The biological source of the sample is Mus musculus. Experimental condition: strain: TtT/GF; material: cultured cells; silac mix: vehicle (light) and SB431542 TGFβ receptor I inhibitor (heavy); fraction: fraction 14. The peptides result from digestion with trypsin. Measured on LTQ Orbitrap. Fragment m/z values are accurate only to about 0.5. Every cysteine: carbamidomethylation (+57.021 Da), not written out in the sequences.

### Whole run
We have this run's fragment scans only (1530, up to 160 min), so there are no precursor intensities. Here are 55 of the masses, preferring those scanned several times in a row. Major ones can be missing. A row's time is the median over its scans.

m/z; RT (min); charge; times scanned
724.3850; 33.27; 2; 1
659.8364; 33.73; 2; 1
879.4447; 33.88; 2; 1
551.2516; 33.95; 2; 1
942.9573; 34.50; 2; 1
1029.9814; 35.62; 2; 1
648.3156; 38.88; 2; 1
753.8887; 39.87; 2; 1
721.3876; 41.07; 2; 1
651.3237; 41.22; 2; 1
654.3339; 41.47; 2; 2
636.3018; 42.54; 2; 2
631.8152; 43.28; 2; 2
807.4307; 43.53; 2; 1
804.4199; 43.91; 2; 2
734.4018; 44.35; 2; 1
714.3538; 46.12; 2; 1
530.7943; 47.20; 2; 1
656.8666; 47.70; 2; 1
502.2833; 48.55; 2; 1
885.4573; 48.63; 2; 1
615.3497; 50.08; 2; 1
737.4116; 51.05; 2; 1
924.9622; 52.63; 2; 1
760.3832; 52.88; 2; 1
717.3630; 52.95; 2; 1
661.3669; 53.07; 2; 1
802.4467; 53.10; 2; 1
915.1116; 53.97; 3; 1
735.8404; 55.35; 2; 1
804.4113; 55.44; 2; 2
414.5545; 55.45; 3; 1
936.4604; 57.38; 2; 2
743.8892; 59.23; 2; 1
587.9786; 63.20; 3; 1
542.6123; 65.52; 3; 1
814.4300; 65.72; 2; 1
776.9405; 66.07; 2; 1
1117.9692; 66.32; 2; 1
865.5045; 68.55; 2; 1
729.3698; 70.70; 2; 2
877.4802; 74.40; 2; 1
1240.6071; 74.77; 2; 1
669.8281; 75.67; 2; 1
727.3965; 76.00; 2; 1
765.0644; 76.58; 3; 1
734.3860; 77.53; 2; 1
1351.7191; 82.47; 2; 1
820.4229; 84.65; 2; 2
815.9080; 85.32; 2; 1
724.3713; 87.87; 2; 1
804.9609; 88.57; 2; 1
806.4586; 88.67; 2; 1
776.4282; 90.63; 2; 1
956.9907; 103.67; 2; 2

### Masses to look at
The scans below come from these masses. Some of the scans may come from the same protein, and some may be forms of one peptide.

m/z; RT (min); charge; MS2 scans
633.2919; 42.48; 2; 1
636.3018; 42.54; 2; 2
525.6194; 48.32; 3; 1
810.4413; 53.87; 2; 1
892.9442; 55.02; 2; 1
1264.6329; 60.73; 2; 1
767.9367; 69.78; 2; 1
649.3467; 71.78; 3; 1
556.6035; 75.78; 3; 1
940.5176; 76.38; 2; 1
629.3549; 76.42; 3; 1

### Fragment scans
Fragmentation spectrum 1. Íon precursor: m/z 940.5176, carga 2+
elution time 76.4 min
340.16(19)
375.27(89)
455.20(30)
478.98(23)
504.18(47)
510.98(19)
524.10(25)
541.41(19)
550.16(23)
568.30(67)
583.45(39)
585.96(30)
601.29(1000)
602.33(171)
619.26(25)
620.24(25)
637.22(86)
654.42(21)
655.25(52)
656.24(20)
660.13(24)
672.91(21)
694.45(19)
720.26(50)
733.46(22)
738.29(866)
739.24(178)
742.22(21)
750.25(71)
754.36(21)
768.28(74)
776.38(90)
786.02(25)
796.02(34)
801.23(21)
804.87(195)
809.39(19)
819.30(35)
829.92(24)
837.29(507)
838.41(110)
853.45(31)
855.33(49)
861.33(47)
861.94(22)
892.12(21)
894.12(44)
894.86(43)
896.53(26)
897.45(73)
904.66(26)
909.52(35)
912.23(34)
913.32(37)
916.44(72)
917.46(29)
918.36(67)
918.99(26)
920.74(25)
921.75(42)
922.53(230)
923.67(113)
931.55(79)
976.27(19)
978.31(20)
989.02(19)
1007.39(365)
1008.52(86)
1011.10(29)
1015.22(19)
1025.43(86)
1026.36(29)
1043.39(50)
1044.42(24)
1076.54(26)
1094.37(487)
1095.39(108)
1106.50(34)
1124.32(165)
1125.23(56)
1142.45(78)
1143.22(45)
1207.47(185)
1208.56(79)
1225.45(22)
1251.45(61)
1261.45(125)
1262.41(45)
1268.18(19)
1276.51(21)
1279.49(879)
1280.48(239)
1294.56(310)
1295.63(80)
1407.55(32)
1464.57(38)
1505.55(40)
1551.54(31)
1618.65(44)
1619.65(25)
Fragment ions: 375.27 = y3; 455.20 = b6-H2O; 504.18 = y4; 568.30 = b7-H2O; 601.29 = y5; 602.33 = y5 isotope; 655.25 = b8-H2O; 656.24 = b8-H2O isotope; 720.26 = y6-H2O; 738.29 = y6; 739.24 = y6 isotope; 768.28 = b9-H2O; 776.38 = y15++; 804.87 = y16++; 819.30 = y7-H2O; 837.29 = y7; 838.41 = y7 isotope; 855.33 = b10-H2O; 1007.39 = y9; 1008.52 = y9 isotope; 1025.43 = b12-H2O; 1026.36 = b12-H2O isotope; 1043.39 = b12; 1044.42 = b12 isotope; 1076.54 = y10-H2O; 1094.37 = y10; 1095.39 = y10 isotope; 1124.32 = b13-H2O; 1125.23 = b13-H2O isotope; 1142.45 = b13; 1207.47 = y11; 1208.56 = y11 isotope; 1261.45 = b14-H2O; 1262.41 = b14-H2O isotope; 1276.51 = y12-H2O; 1279.49 = b14; 1280.48 = b14 isotope; 1294.56 = y12; 1295.63 = y12 isotope; 1407.55 = y13; 1464.57 = y14; 1505.55 = b16; 1618.65 = b17; 1619.65 = b17 isotope
Assignment: TGIGSGLSLSGIVHPELSR - 99%

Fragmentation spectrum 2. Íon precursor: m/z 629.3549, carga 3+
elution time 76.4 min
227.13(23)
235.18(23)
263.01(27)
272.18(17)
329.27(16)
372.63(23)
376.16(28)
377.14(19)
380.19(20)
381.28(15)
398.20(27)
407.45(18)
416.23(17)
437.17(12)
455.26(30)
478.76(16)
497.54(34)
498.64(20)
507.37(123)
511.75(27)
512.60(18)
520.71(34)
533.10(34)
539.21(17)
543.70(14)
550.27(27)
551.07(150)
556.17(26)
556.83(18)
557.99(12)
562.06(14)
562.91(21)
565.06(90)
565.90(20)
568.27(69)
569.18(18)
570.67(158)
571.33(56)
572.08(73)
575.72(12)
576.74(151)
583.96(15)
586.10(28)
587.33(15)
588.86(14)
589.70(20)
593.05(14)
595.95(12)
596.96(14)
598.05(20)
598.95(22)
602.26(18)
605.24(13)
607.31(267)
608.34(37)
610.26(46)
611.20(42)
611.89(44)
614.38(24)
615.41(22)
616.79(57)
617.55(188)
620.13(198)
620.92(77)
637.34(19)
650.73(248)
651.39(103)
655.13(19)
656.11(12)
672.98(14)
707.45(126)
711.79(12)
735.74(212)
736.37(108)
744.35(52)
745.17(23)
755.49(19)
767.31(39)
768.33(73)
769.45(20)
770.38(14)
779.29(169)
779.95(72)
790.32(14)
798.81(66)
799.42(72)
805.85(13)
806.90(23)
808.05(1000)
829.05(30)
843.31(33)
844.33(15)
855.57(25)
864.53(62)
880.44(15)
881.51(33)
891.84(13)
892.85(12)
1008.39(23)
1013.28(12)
Against scan 1, this peptide measures about 6.02 Da heavier. Shifted by that mass, divided by the ion's charge: that scan's y5 to 607.31, y15++ to 779.29, y16++ to 808.05.
Fragment ions: 398.20 = b5-H2O; 455.26 = b6-H2O; 507.37 = y9++; 551.07 = y10++; 568.27 = b7-H2O; 569.18 = b7-H2O isotope; 576.74 = y17+++; 607.31 = y5; 608.34 = y5 isotope; 650.73 = y12++; 707.45 = y13++; 735.74 = y14++; 779.29 = y15++; 808.05 = y16++; 864.53 = y17++
Assignment: TGIGSGLSLSGIVHPELSR[Label:13C(6)] - 99%

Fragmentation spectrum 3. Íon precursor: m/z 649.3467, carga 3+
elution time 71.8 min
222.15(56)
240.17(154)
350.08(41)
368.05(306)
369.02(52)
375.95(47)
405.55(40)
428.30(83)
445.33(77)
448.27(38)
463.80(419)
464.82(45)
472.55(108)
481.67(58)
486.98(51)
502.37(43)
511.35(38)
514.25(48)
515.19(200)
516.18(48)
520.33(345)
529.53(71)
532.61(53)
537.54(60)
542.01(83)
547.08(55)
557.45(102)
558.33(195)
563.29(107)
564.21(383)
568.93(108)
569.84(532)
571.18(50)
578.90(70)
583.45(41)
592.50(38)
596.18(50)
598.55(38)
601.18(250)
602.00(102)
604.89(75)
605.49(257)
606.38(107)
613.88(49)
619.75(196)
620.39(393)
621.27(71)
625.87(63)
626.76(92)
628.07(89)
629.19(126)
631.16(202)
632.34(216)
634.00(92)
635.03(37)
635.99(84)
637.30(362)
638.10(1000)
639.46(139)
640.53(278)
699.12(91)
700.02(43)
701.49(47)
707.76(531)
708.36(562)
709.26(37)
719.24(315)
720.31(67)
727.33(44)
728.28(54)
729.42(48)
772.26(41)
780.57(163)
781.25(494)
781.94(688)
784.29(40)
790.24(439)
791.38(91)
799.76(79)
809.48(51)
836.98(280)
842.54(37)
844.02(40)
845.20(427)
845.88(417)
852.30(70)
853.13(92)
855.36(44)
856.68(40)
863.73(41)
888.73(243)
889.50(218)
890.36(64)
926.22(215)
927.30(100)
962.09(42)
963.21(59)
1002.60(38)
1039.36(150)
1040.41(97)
Fragment ions: 222.15 = y2-H2O; 240.17 = y2; 445.33 = y9++; 448.27 = y4; 472.55 = y14+++ or b8++; 515.19 = b4-NH3; 516.18 = b4-NH3 isotope; 520.33 = b9-H2O++; 563.29 = y5; 564.21 = y16+++; 569.84 = b10-H2O++; 605.49 = b11-H2O++; 620.39 = y6; 621.27 = y6 isotope; 629.19 = b5-NH3; 708.36 = y14++; 719.24 = y7; 720.31 = y7 isotope; 727.33 = b6-H2O; 781.25 = y15++; 790.24 = y8; 791.38 = y8 isotope; 845.88 = y16++; 855.36 = b7-H2O; 1002.60 = y10
Assignment: QQQFNVQALVAVGDHASK[Label:13C(6)] - 99%

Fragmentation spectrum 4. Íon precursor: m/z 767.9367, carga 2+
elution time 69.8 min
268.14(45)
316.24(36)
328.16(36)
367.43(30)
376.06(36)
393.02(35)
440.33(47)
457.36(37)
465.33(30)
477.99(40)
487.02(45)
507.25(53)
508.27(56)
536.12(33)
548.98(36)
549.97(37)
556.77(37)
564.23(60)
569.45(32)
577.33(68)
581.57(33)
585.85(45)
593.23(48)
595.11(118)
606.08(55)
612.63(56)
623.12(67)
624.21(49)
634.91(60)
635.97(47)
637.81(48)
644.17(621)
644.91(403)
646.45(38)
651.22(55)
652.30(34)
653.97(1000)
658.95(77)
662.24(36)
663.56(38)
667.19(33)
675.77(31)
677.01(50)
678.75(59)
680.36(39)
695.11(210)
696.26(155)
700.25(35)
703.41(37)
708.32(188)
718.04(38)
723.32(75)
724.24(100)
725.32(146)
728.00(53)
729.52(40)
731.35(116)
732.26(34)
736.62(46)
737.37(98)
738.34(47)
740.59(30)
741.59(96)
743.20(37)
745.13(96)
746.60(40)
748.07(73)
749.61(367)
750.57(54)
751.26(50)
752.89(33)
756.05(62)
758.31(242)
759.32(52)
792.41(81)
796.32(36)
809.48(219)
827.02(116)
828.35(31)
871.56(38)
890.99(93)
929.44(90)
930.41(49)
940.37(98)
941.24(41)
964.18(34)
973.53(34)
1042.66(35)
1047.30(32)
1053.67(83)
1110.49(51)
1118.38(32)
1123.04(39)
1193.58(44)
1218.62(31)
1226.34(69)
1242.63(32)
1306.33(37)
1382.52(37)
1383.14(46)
Fragment ions: 507.25 = y5; 564.23 = y6; 577.33 = b6-H2O; 595.11 = b6; 644.91 = y14-H2O++; 651.22 = y7; 653.97 = y14++; 708.32 = y8 or b7-H2O; 792.41 = y9-NH3; 809.48 = y9; 940.37 = y10; 941.24 = y10 isotope; 1053.67 = y11; 1110.49 = y12; 1382.52 = b15
Assignment: VEPVGLMTGSGVVGVK[Label:13C(6)] - 99%

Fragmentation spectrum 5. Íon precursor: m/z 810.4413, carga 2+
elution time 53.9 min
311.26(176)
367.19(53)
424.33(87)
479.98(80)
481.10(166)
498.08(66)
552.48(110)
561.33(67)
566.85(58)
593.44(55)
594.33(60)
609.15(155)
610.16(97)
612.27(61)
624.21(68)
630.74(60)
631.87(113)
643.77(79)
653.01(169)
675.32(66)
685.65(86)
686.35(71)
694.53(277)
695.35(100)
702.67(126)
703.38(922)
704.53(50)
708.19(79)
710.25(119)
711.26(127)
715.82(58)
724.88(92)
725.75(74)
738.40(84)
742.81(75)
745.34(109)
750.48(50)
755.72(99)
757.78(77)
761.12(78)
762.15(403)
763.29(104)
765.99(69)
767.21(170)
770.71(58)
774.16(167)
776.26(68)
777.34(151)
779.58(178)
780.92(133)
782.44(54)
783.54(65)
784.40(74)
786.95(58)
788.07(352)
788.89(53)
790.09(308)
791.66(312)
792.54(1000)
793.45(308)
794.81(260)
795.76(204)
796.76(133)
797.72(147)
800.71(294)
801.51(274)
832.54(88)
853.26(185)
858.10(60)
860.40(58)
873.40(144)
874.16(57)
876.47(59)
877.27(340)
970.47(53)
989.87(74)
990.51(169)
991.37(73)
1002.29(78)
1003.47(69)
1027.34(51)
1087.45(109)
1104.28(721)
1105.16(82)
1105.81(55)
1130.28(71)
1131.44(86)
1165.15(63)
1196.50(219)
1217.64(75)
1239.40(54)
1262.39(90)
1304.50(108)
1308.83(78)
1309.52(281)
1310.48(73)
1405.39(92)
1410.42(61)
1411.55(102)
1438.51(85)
Fragment ions: 311.26 = y3; 424.33 = y4; 498.08 = b5-H2O; 561.33 = y5; 609.15 = y11++; 612.27 = b6-H2O; 653.01 = y12++; 675.32 = y6; 703.38 = y13++; 745.34 = y7-NH3; 762.15 = y7; 763.29 = y7 isotope; 860.40 = y8-NH3; 877.27 = y8; 990.51 = y9; 991.37 = y9 isotope; 1087.45 = y10-NH3; 1104.28 = y10; 1105.16 = y10 isotope; 1196.50 = b11; 1217.64 = y11; 1304.50 = y12; 1309.52 = b12; 1310.48 = b12 isotope; 1405.39 = y13; 1410.42 = b13
Assignment: TITSLNLDSNHITGK[Label:13C(6)] - 99%

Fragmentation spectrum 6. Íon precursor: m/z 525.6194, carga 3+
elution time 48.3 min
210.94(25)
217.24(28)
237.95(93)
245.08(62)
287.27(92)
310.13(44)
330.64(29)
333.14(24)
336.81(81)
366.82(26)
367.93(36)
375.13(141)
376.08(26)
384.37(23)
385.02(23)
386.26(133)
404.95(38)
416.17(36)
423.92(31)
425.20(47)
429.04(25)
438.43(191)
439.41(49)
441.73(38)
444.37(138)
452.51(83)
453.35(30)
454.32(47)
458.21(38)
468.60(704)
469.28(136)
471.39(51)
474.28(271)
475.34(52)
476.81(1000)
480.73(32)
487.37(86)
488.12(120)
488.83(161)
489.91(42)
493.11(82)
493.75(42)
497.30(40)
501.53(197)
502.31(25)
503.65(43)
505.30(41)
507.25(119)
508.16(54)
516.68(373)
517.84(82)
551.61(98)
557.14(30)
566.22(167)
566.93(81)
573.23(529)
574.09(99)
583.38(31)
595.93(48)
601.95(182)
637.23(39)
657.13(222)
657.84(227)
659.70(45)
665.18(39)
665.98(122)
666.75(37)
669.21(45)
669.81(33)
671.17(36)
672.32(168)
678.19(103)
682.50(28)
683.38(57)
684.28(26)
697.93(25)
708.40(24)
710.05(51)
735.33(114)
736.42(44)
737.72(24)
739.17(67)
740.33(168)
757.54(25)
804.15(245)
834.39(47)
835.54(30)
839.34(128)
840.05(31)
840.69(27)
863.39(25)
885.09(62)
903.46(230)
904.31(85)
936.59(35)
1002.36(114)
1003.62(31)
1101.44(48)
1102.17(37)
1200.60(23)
Fragment ions: 237.95 = y2; 245.08 = b2; 287.27 = y5++; 375.13 = y3; 376.08 = y3 isotope; 386.26 = y7++; 452.51 = b9++; 474.28 = y4; 475.34 = y4 isotope; 476.81 = y14+++; 487.37 = y9++; 501.53 = b10++; 551.61 = b11++; 566.22 = y11++; 573.23 = y5; 574.09 = y5 isotope; 601.95 = y12++; 665.98 = y13++; 672.32 = y6; 697.93 = b14++; 804.15 = b8; 903.46 = b9; 904.31 = b9 isotope; 1002.36 = b10; 1101.44 = b11; 1200.60 = b12
Assignment: FPQASASDVVVVHGR[Label:13C(6)] - 99%

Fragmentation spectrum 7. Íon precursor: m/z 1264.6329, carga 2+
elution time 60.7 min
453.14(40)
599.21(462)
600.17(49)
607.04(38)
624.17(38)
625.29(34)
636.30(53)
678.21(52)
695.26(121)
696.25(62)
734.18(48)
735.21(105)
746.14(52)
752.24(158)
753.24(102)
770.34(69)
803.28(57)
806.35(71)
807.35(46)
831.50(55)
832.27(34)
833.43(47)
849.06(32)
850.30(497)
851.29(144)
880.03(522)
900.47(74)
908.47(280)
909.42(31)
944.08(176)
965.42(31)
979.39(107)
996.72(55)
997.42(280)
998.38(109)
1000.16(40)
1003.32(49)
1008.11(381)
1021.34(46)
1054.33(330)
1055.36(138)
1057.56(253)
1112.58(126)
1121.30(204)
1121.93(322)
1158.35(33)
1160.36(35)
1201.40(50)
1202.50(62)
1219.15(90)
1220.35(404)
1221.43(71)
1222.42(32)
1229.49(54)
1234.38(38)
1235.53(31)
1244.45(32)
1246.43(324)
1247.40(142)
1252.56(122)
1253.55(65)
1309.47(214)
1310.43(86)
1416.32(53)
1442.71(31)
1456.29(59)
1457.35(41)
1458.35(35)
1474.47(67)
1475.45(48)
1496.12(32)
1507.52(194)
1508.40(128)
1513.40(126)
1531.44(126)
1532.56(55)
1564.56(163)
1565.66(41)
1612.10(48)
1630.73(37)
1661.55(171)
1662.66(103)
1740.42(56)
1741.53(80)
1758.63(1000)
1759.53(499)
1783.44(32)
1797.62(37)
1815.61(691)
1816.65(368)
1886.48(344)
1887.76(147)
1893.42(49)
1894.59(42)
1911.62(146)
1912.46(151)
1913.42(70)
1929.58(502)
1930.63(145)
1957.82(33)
Fragment ions: 599.21 = y7; 600.17 = y7 isotope; 624.17 = b8-H2O; 695.26 = b9-H2O; 696.25 = b9-H2O isotope; 746.14 = y8; 752.24 = b10-H2O; 803.28 = y9; 849.06 = b11-H2O; 850.30 = b11-NH3; 851.29 = b11-NH3 isotope; 880.03 = y20++; 908.47 = y21++; 944.08 = y22++; 979.39 = y23++ or y11-H2O; 997.42 = y11; 998.38 = y11 isotope; 1003.32 = b13-H2O; 1008.11 = y24++; 1021.34 = b13; 1054.33 = y12; 1055.36 = y12 isotope; 1057.56 = y25++; 1112.58 = y27-H2O++; 1121.93 = y27++; 1201.40 = b15-H2O; 1219.15 = b15; 1234.38 = y14-H2O; 1252.56 = y14; 1253.55 = y14 isotope; 1309.47 = y15; 1310.43 = y15 isotope; 1456.29 = b18-H2O; 1474.47 = b18; 1475.45 = b18 isotope; 1507.52 = y17; 1508.40 = y17 isotope; 1513.40 = b19-H2O; 1531.44 = b19; 1532.56 = b19 isotope; 1564.56 = y18; 1565.66 = y18 isotope; 1661.55 = y19; 1662.66 = y19 isotope; 1741.53 = y20-NH3; 1758.63 = y20; 1759.53 = y20 isotope; 1797.62 = y21-H2O; 1815.61 = y21; 1816.65 = y21 isotope; 1886.48 = y22; 1911.62 = b23-H2O; 1912.46 = b23-H2O isotope; 1929.58 = b23; 1930.63 = b23 isotope; 1957.82 = y23
Assignment: GNDGAVGAAGPPGPTGPTGPPGFPGAVGAK - 99%

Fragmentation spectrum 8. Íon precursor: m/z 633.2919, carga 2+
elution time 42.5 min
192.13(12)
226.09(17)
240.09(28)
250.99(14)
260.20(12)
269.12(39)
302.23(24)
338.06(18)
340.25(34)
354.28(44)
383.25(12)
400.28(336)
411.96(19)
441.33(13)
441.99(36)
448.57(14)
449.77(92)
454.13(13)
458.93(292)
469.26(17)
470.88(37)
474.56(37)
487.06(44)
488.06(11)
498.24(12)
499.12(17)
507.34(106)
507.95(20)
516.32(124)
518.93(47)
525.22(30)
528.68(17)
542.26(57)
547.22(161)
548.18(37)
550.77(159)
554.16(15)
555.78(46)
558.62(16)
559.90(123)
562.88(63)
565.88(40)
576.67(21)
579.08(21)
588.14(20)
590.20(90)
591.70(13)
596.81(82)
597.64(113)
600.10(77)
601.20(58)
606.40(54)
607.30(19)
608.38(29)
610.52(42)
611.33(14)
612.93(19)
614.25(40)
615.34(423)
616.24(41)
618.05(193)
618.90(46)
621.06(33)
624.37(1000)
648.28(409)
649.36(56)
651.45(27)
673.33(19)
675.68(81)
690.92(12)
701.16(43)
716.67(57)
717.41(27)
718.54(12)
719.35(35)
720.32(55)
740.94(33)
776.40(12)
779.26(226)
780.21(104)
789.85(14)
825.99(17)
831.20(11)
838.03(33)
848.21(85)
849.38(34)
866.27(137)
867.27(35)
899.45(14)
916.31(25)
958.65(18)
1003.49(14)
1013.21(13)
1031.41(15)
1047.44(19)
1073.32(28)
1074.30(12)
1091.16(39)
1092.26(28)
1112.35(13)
Fragment ions: 400.28 = y3; 449.77 = y7-H2O++; 458.93 = y7++; 487.06 = b4; 488.06 = b4 isotope; 507.34 = y8-H2O++; 516.32 = y8++; 547.22 = y4; 548.18 = y4 isotope; 550.77 = y9-H2O++; 559.90 = y9++; 590.20 = a5; 600.10 = b5-H2O; 618.05 = b5; 618.90 = b5 isotope; 624.37 = precursor-H2O++; 648.28 = y5; 649.36 = y5 isotope; 701.16 = b6-H2O; 719.35 = b6; 779.26 = y6; 780.21 = y6 isotope; 848.21 = b7-H2O; 849.38 = b7-H2O isotope; 866.27 = b7; 867.27 = b7 isotope; 916.31 = y7; 1073.32 = b9-H2O
Assignment: FSDHMTFPQR - 99%

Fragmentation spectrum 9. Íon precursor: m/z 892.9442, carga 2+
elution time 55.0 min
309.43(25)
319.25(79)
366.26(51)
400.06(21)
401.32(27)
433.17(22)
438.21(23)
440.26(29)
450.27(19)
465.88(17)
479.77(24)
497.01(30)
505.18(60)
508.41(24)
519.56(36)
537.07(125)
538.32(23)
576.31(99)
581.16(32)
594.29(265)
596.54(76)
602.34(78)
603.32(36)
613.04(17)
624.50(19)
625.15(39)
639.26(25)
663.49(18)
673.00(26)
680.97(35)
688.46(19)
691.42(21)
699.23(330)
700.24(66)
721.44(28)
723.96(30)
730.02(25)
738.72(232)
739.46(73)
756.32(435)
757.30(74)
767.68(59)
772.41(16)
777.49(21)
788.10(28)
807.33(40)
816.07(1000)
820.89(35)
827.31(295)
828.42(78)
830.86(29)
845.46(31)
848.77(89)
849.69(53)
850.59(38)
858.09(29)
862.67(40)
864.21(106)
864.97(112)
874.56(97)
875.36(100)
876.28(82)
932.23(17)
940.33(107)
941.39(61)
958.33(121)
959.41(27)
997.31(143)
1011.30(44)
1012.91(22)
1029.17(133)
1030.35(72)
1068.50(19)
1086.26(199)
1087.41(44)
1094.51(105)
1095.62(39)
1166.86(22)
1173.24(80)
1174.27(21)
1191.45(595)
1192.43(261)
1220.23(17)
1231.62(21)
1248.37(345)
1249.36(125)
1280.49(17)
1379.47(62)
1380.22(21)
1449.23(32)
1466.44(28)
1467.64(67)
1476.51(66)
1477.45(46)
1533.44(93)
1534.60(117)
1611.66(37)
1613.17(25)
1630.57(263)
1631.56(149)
Fragment ions: 505.18 = y5; 537.07 = b6; 576.31 = b7-H2O; 594.29 = b7; 699.23 = y7; 700.24 = y7 isotope; 738.72 = y16++; 756.32 = y8; 757.30 = y8 isotope; 788.10 = b9; 816.07 = y18++; 827.31 = y9; 828.42 = y9 isotope; 864.21 = y19++; 940.33 = y10; 941.39 = y10 isotope; 958.33 = b11; 959.41 = b11 isotope; 997.31 = y11; 1011.30 = b12-H2O; 1029.17 = b12; 1030.35 = b12 isotope; 1086.26 = b13; 1087.41 = b13 isotope; 1094.51 = y12; 1095.62 = y12 isotope; 1191.45 = y13; 1192.43 = y13 isotope; 1248.37 = y14; 1249.36 = y14 isotope; 1280.49 = b15; 1379.47 = y15; 1466.44 = b17; 1476.51 = y16; 1477.45 = y16 isotope; 1533.44 = y17; 1630.57 = y18; 1631.56 = y18 isotope
Assignment: GPPGPMGPPGLAGPPGESGR - 99%

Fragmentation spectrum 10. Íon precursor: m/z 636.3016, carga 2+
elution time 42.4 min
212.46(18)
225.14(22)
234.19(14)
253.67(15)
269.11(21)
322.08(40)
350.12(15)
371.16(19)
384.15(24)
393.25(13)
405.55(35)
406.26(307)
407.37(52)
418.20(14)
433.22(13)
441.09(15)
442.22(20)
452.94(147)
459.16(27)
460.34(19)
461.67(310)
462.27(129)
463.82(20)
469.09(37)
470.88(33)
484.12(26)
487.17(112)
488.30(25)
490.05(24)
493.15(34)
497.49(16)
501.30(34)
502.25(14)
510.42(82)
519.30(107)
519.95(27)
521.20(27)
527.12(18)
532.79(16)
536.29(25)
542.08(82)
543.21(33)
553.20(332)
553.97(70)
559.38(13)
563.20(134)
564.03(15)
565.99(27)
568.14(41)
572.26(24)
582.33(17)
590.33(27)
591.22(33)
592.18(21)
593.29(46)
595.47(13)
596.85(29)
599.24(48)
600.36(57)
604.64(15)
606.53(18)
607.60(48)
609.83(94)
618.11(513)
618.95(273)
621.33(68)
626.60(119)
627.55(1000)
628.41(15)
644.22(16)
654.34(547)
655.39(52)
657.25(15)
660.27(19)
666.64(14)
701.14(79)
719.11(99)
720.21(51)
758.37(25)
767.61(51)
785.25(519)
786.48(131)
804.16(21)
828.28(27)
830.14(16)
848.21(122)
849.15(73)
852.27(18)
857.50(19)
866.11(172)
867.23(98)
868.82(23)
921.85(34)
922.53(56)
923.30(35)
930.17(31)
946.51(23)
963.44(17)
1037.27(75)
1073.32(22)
Compared with scan 8, this peptide measures about 6.02 Da heavier. Recurring here: that scan's b4, b5, b6 and b7. Shifted by that mass, divided by the ion's charge: scan 8's y3 to 406.26, y4 to 553.20, y5 to 654.34, y6 to 785.25, y7++ to 461.67.
Fragment ions: 322.08 = a3; 406.26 = y3; 407.37 = y3 isotope; 459.16 = a4; 461.67 = y7++; 469.09 = b4-H2O; 487.17 = b4; 488.30 = b4 isotope; 510.42 = y8-H2O++; 519.30 = y8++; 553.20 = y4; 563.20 = y9++; 618.11 = b5; 618.95 = b5 isotope; 627.55 = precursor-H2O++; 654.34 = y5; 655.39 = y5 isotope; 701.14 = b6-H2O; 719.11 = b6; 720.21 = b6 isotope; 785.25 = y6; 848.21 = b7-H2O; 849.15 = b7-H2O isotope; 866.11 = b7; 867.23 = b7 isotope; 1037.27 = y8; 1073.32 = b9-H2O
Assignment: FSDHMTFPQR[Label:13C(6)] - 99%

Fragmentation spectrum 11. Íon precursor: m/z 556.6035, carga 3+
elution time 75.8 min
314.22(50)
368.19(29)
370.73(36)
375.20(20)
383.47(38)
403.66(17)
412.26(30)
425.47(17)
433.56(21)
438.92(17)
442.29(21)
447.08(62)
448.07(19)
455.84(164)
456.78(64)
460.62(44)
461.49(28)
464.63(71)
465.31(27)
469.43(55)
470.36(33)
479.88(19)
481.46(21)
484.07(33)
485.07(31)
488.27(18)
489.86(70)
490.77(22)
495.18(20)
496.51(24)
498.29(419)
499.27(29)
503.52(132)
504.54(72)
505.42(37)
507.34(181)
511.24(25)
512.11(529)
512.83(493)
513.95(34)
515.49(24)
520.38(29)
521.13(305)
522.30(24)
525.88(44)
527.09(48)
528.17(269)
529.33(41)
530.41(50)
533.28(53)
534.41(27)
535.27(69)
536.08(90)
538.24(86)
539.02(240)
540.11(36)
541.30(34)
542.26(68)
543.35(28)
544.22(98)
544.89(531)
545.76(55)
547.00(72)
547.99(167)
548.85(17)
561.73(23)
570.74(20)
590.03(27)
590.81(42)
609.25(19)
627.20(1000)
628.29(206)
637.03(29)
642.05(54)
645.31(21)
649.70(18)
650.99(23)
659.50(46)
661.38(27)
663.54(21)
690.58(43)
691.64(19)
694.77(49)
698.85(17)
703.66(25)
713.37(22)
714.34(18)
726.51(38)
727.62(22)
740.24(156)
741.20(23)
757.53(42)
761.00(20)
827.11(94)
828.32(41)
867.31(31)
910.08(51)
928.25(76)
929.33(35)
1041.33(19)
Fragment ions: 368.19 = y3; 455.84 = b9-H2O++; 512.11 = b10-H2O++; 521.13 = b10++; 527.09 = b5; 528.17 = y4; 529.33 = y4 isotope; 627.20 = y5; 628.29 = y5 isotope; 740.24 = y6; 741.20 = y6 isotope; 827.11 = b8; 928.25 = b9; 929.33 = b9 isotope; 1041.33 = b10
Assignment: FNAHGDANTIVCNTK[Label:13C(6)] - 99%

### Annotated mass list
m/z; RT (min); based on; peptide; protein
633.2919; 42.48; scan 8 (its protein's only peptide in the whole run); FSDHMTFPQR; Ugt1a6 (rests on one peptide)
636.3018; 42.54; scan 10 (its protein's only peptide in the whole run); FSDHMTFPQR[Label:13C(6)]; Ugt1a6 (rests on one peptide)
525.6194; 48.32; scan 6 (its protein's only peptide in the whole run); FPQASASDVVVVHGR[Label:13C(6)]; Acaa1a (rests on one peptide)
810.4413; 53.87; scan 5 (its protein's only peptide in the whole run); TITSLNLDSNHITGK[Label:13C(6)]; Lmod1 (rests on one peptide)
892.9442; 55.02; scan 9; GPPGPMGPPGLAGPPGESGR; Col1a1
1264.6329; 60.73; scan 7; GNDGAVGAAGPPGPTGPTGPPGFPGAVGAK; Col1a1
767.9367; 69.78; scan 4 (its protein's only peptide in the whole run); VEPVGLMTGSGVVGVK[Label:13C(6)]; Cad (rests on one peptide)
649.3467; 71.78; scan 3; QQQFNVQALVAVGDHASK[Label:13C(6)]; Dars1
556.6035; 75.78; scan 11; FNAHGDANTIVCNTK[Label:13C(6)]; Lgals1
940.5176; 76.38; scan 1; TGIGSGLSLSGIVHPELSR; Acadvl
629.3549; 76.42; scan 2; TGIGSGLSLSGIVHPELSR[Label:13C(6)]; Acadvl

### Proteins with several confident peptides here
- Scans 7 and 9: 2 peptides of Collagen alpha-1(I) chain (Col1a1, P11087). These scans cover residues 312-341 and 984-1003 of its 1453 residues.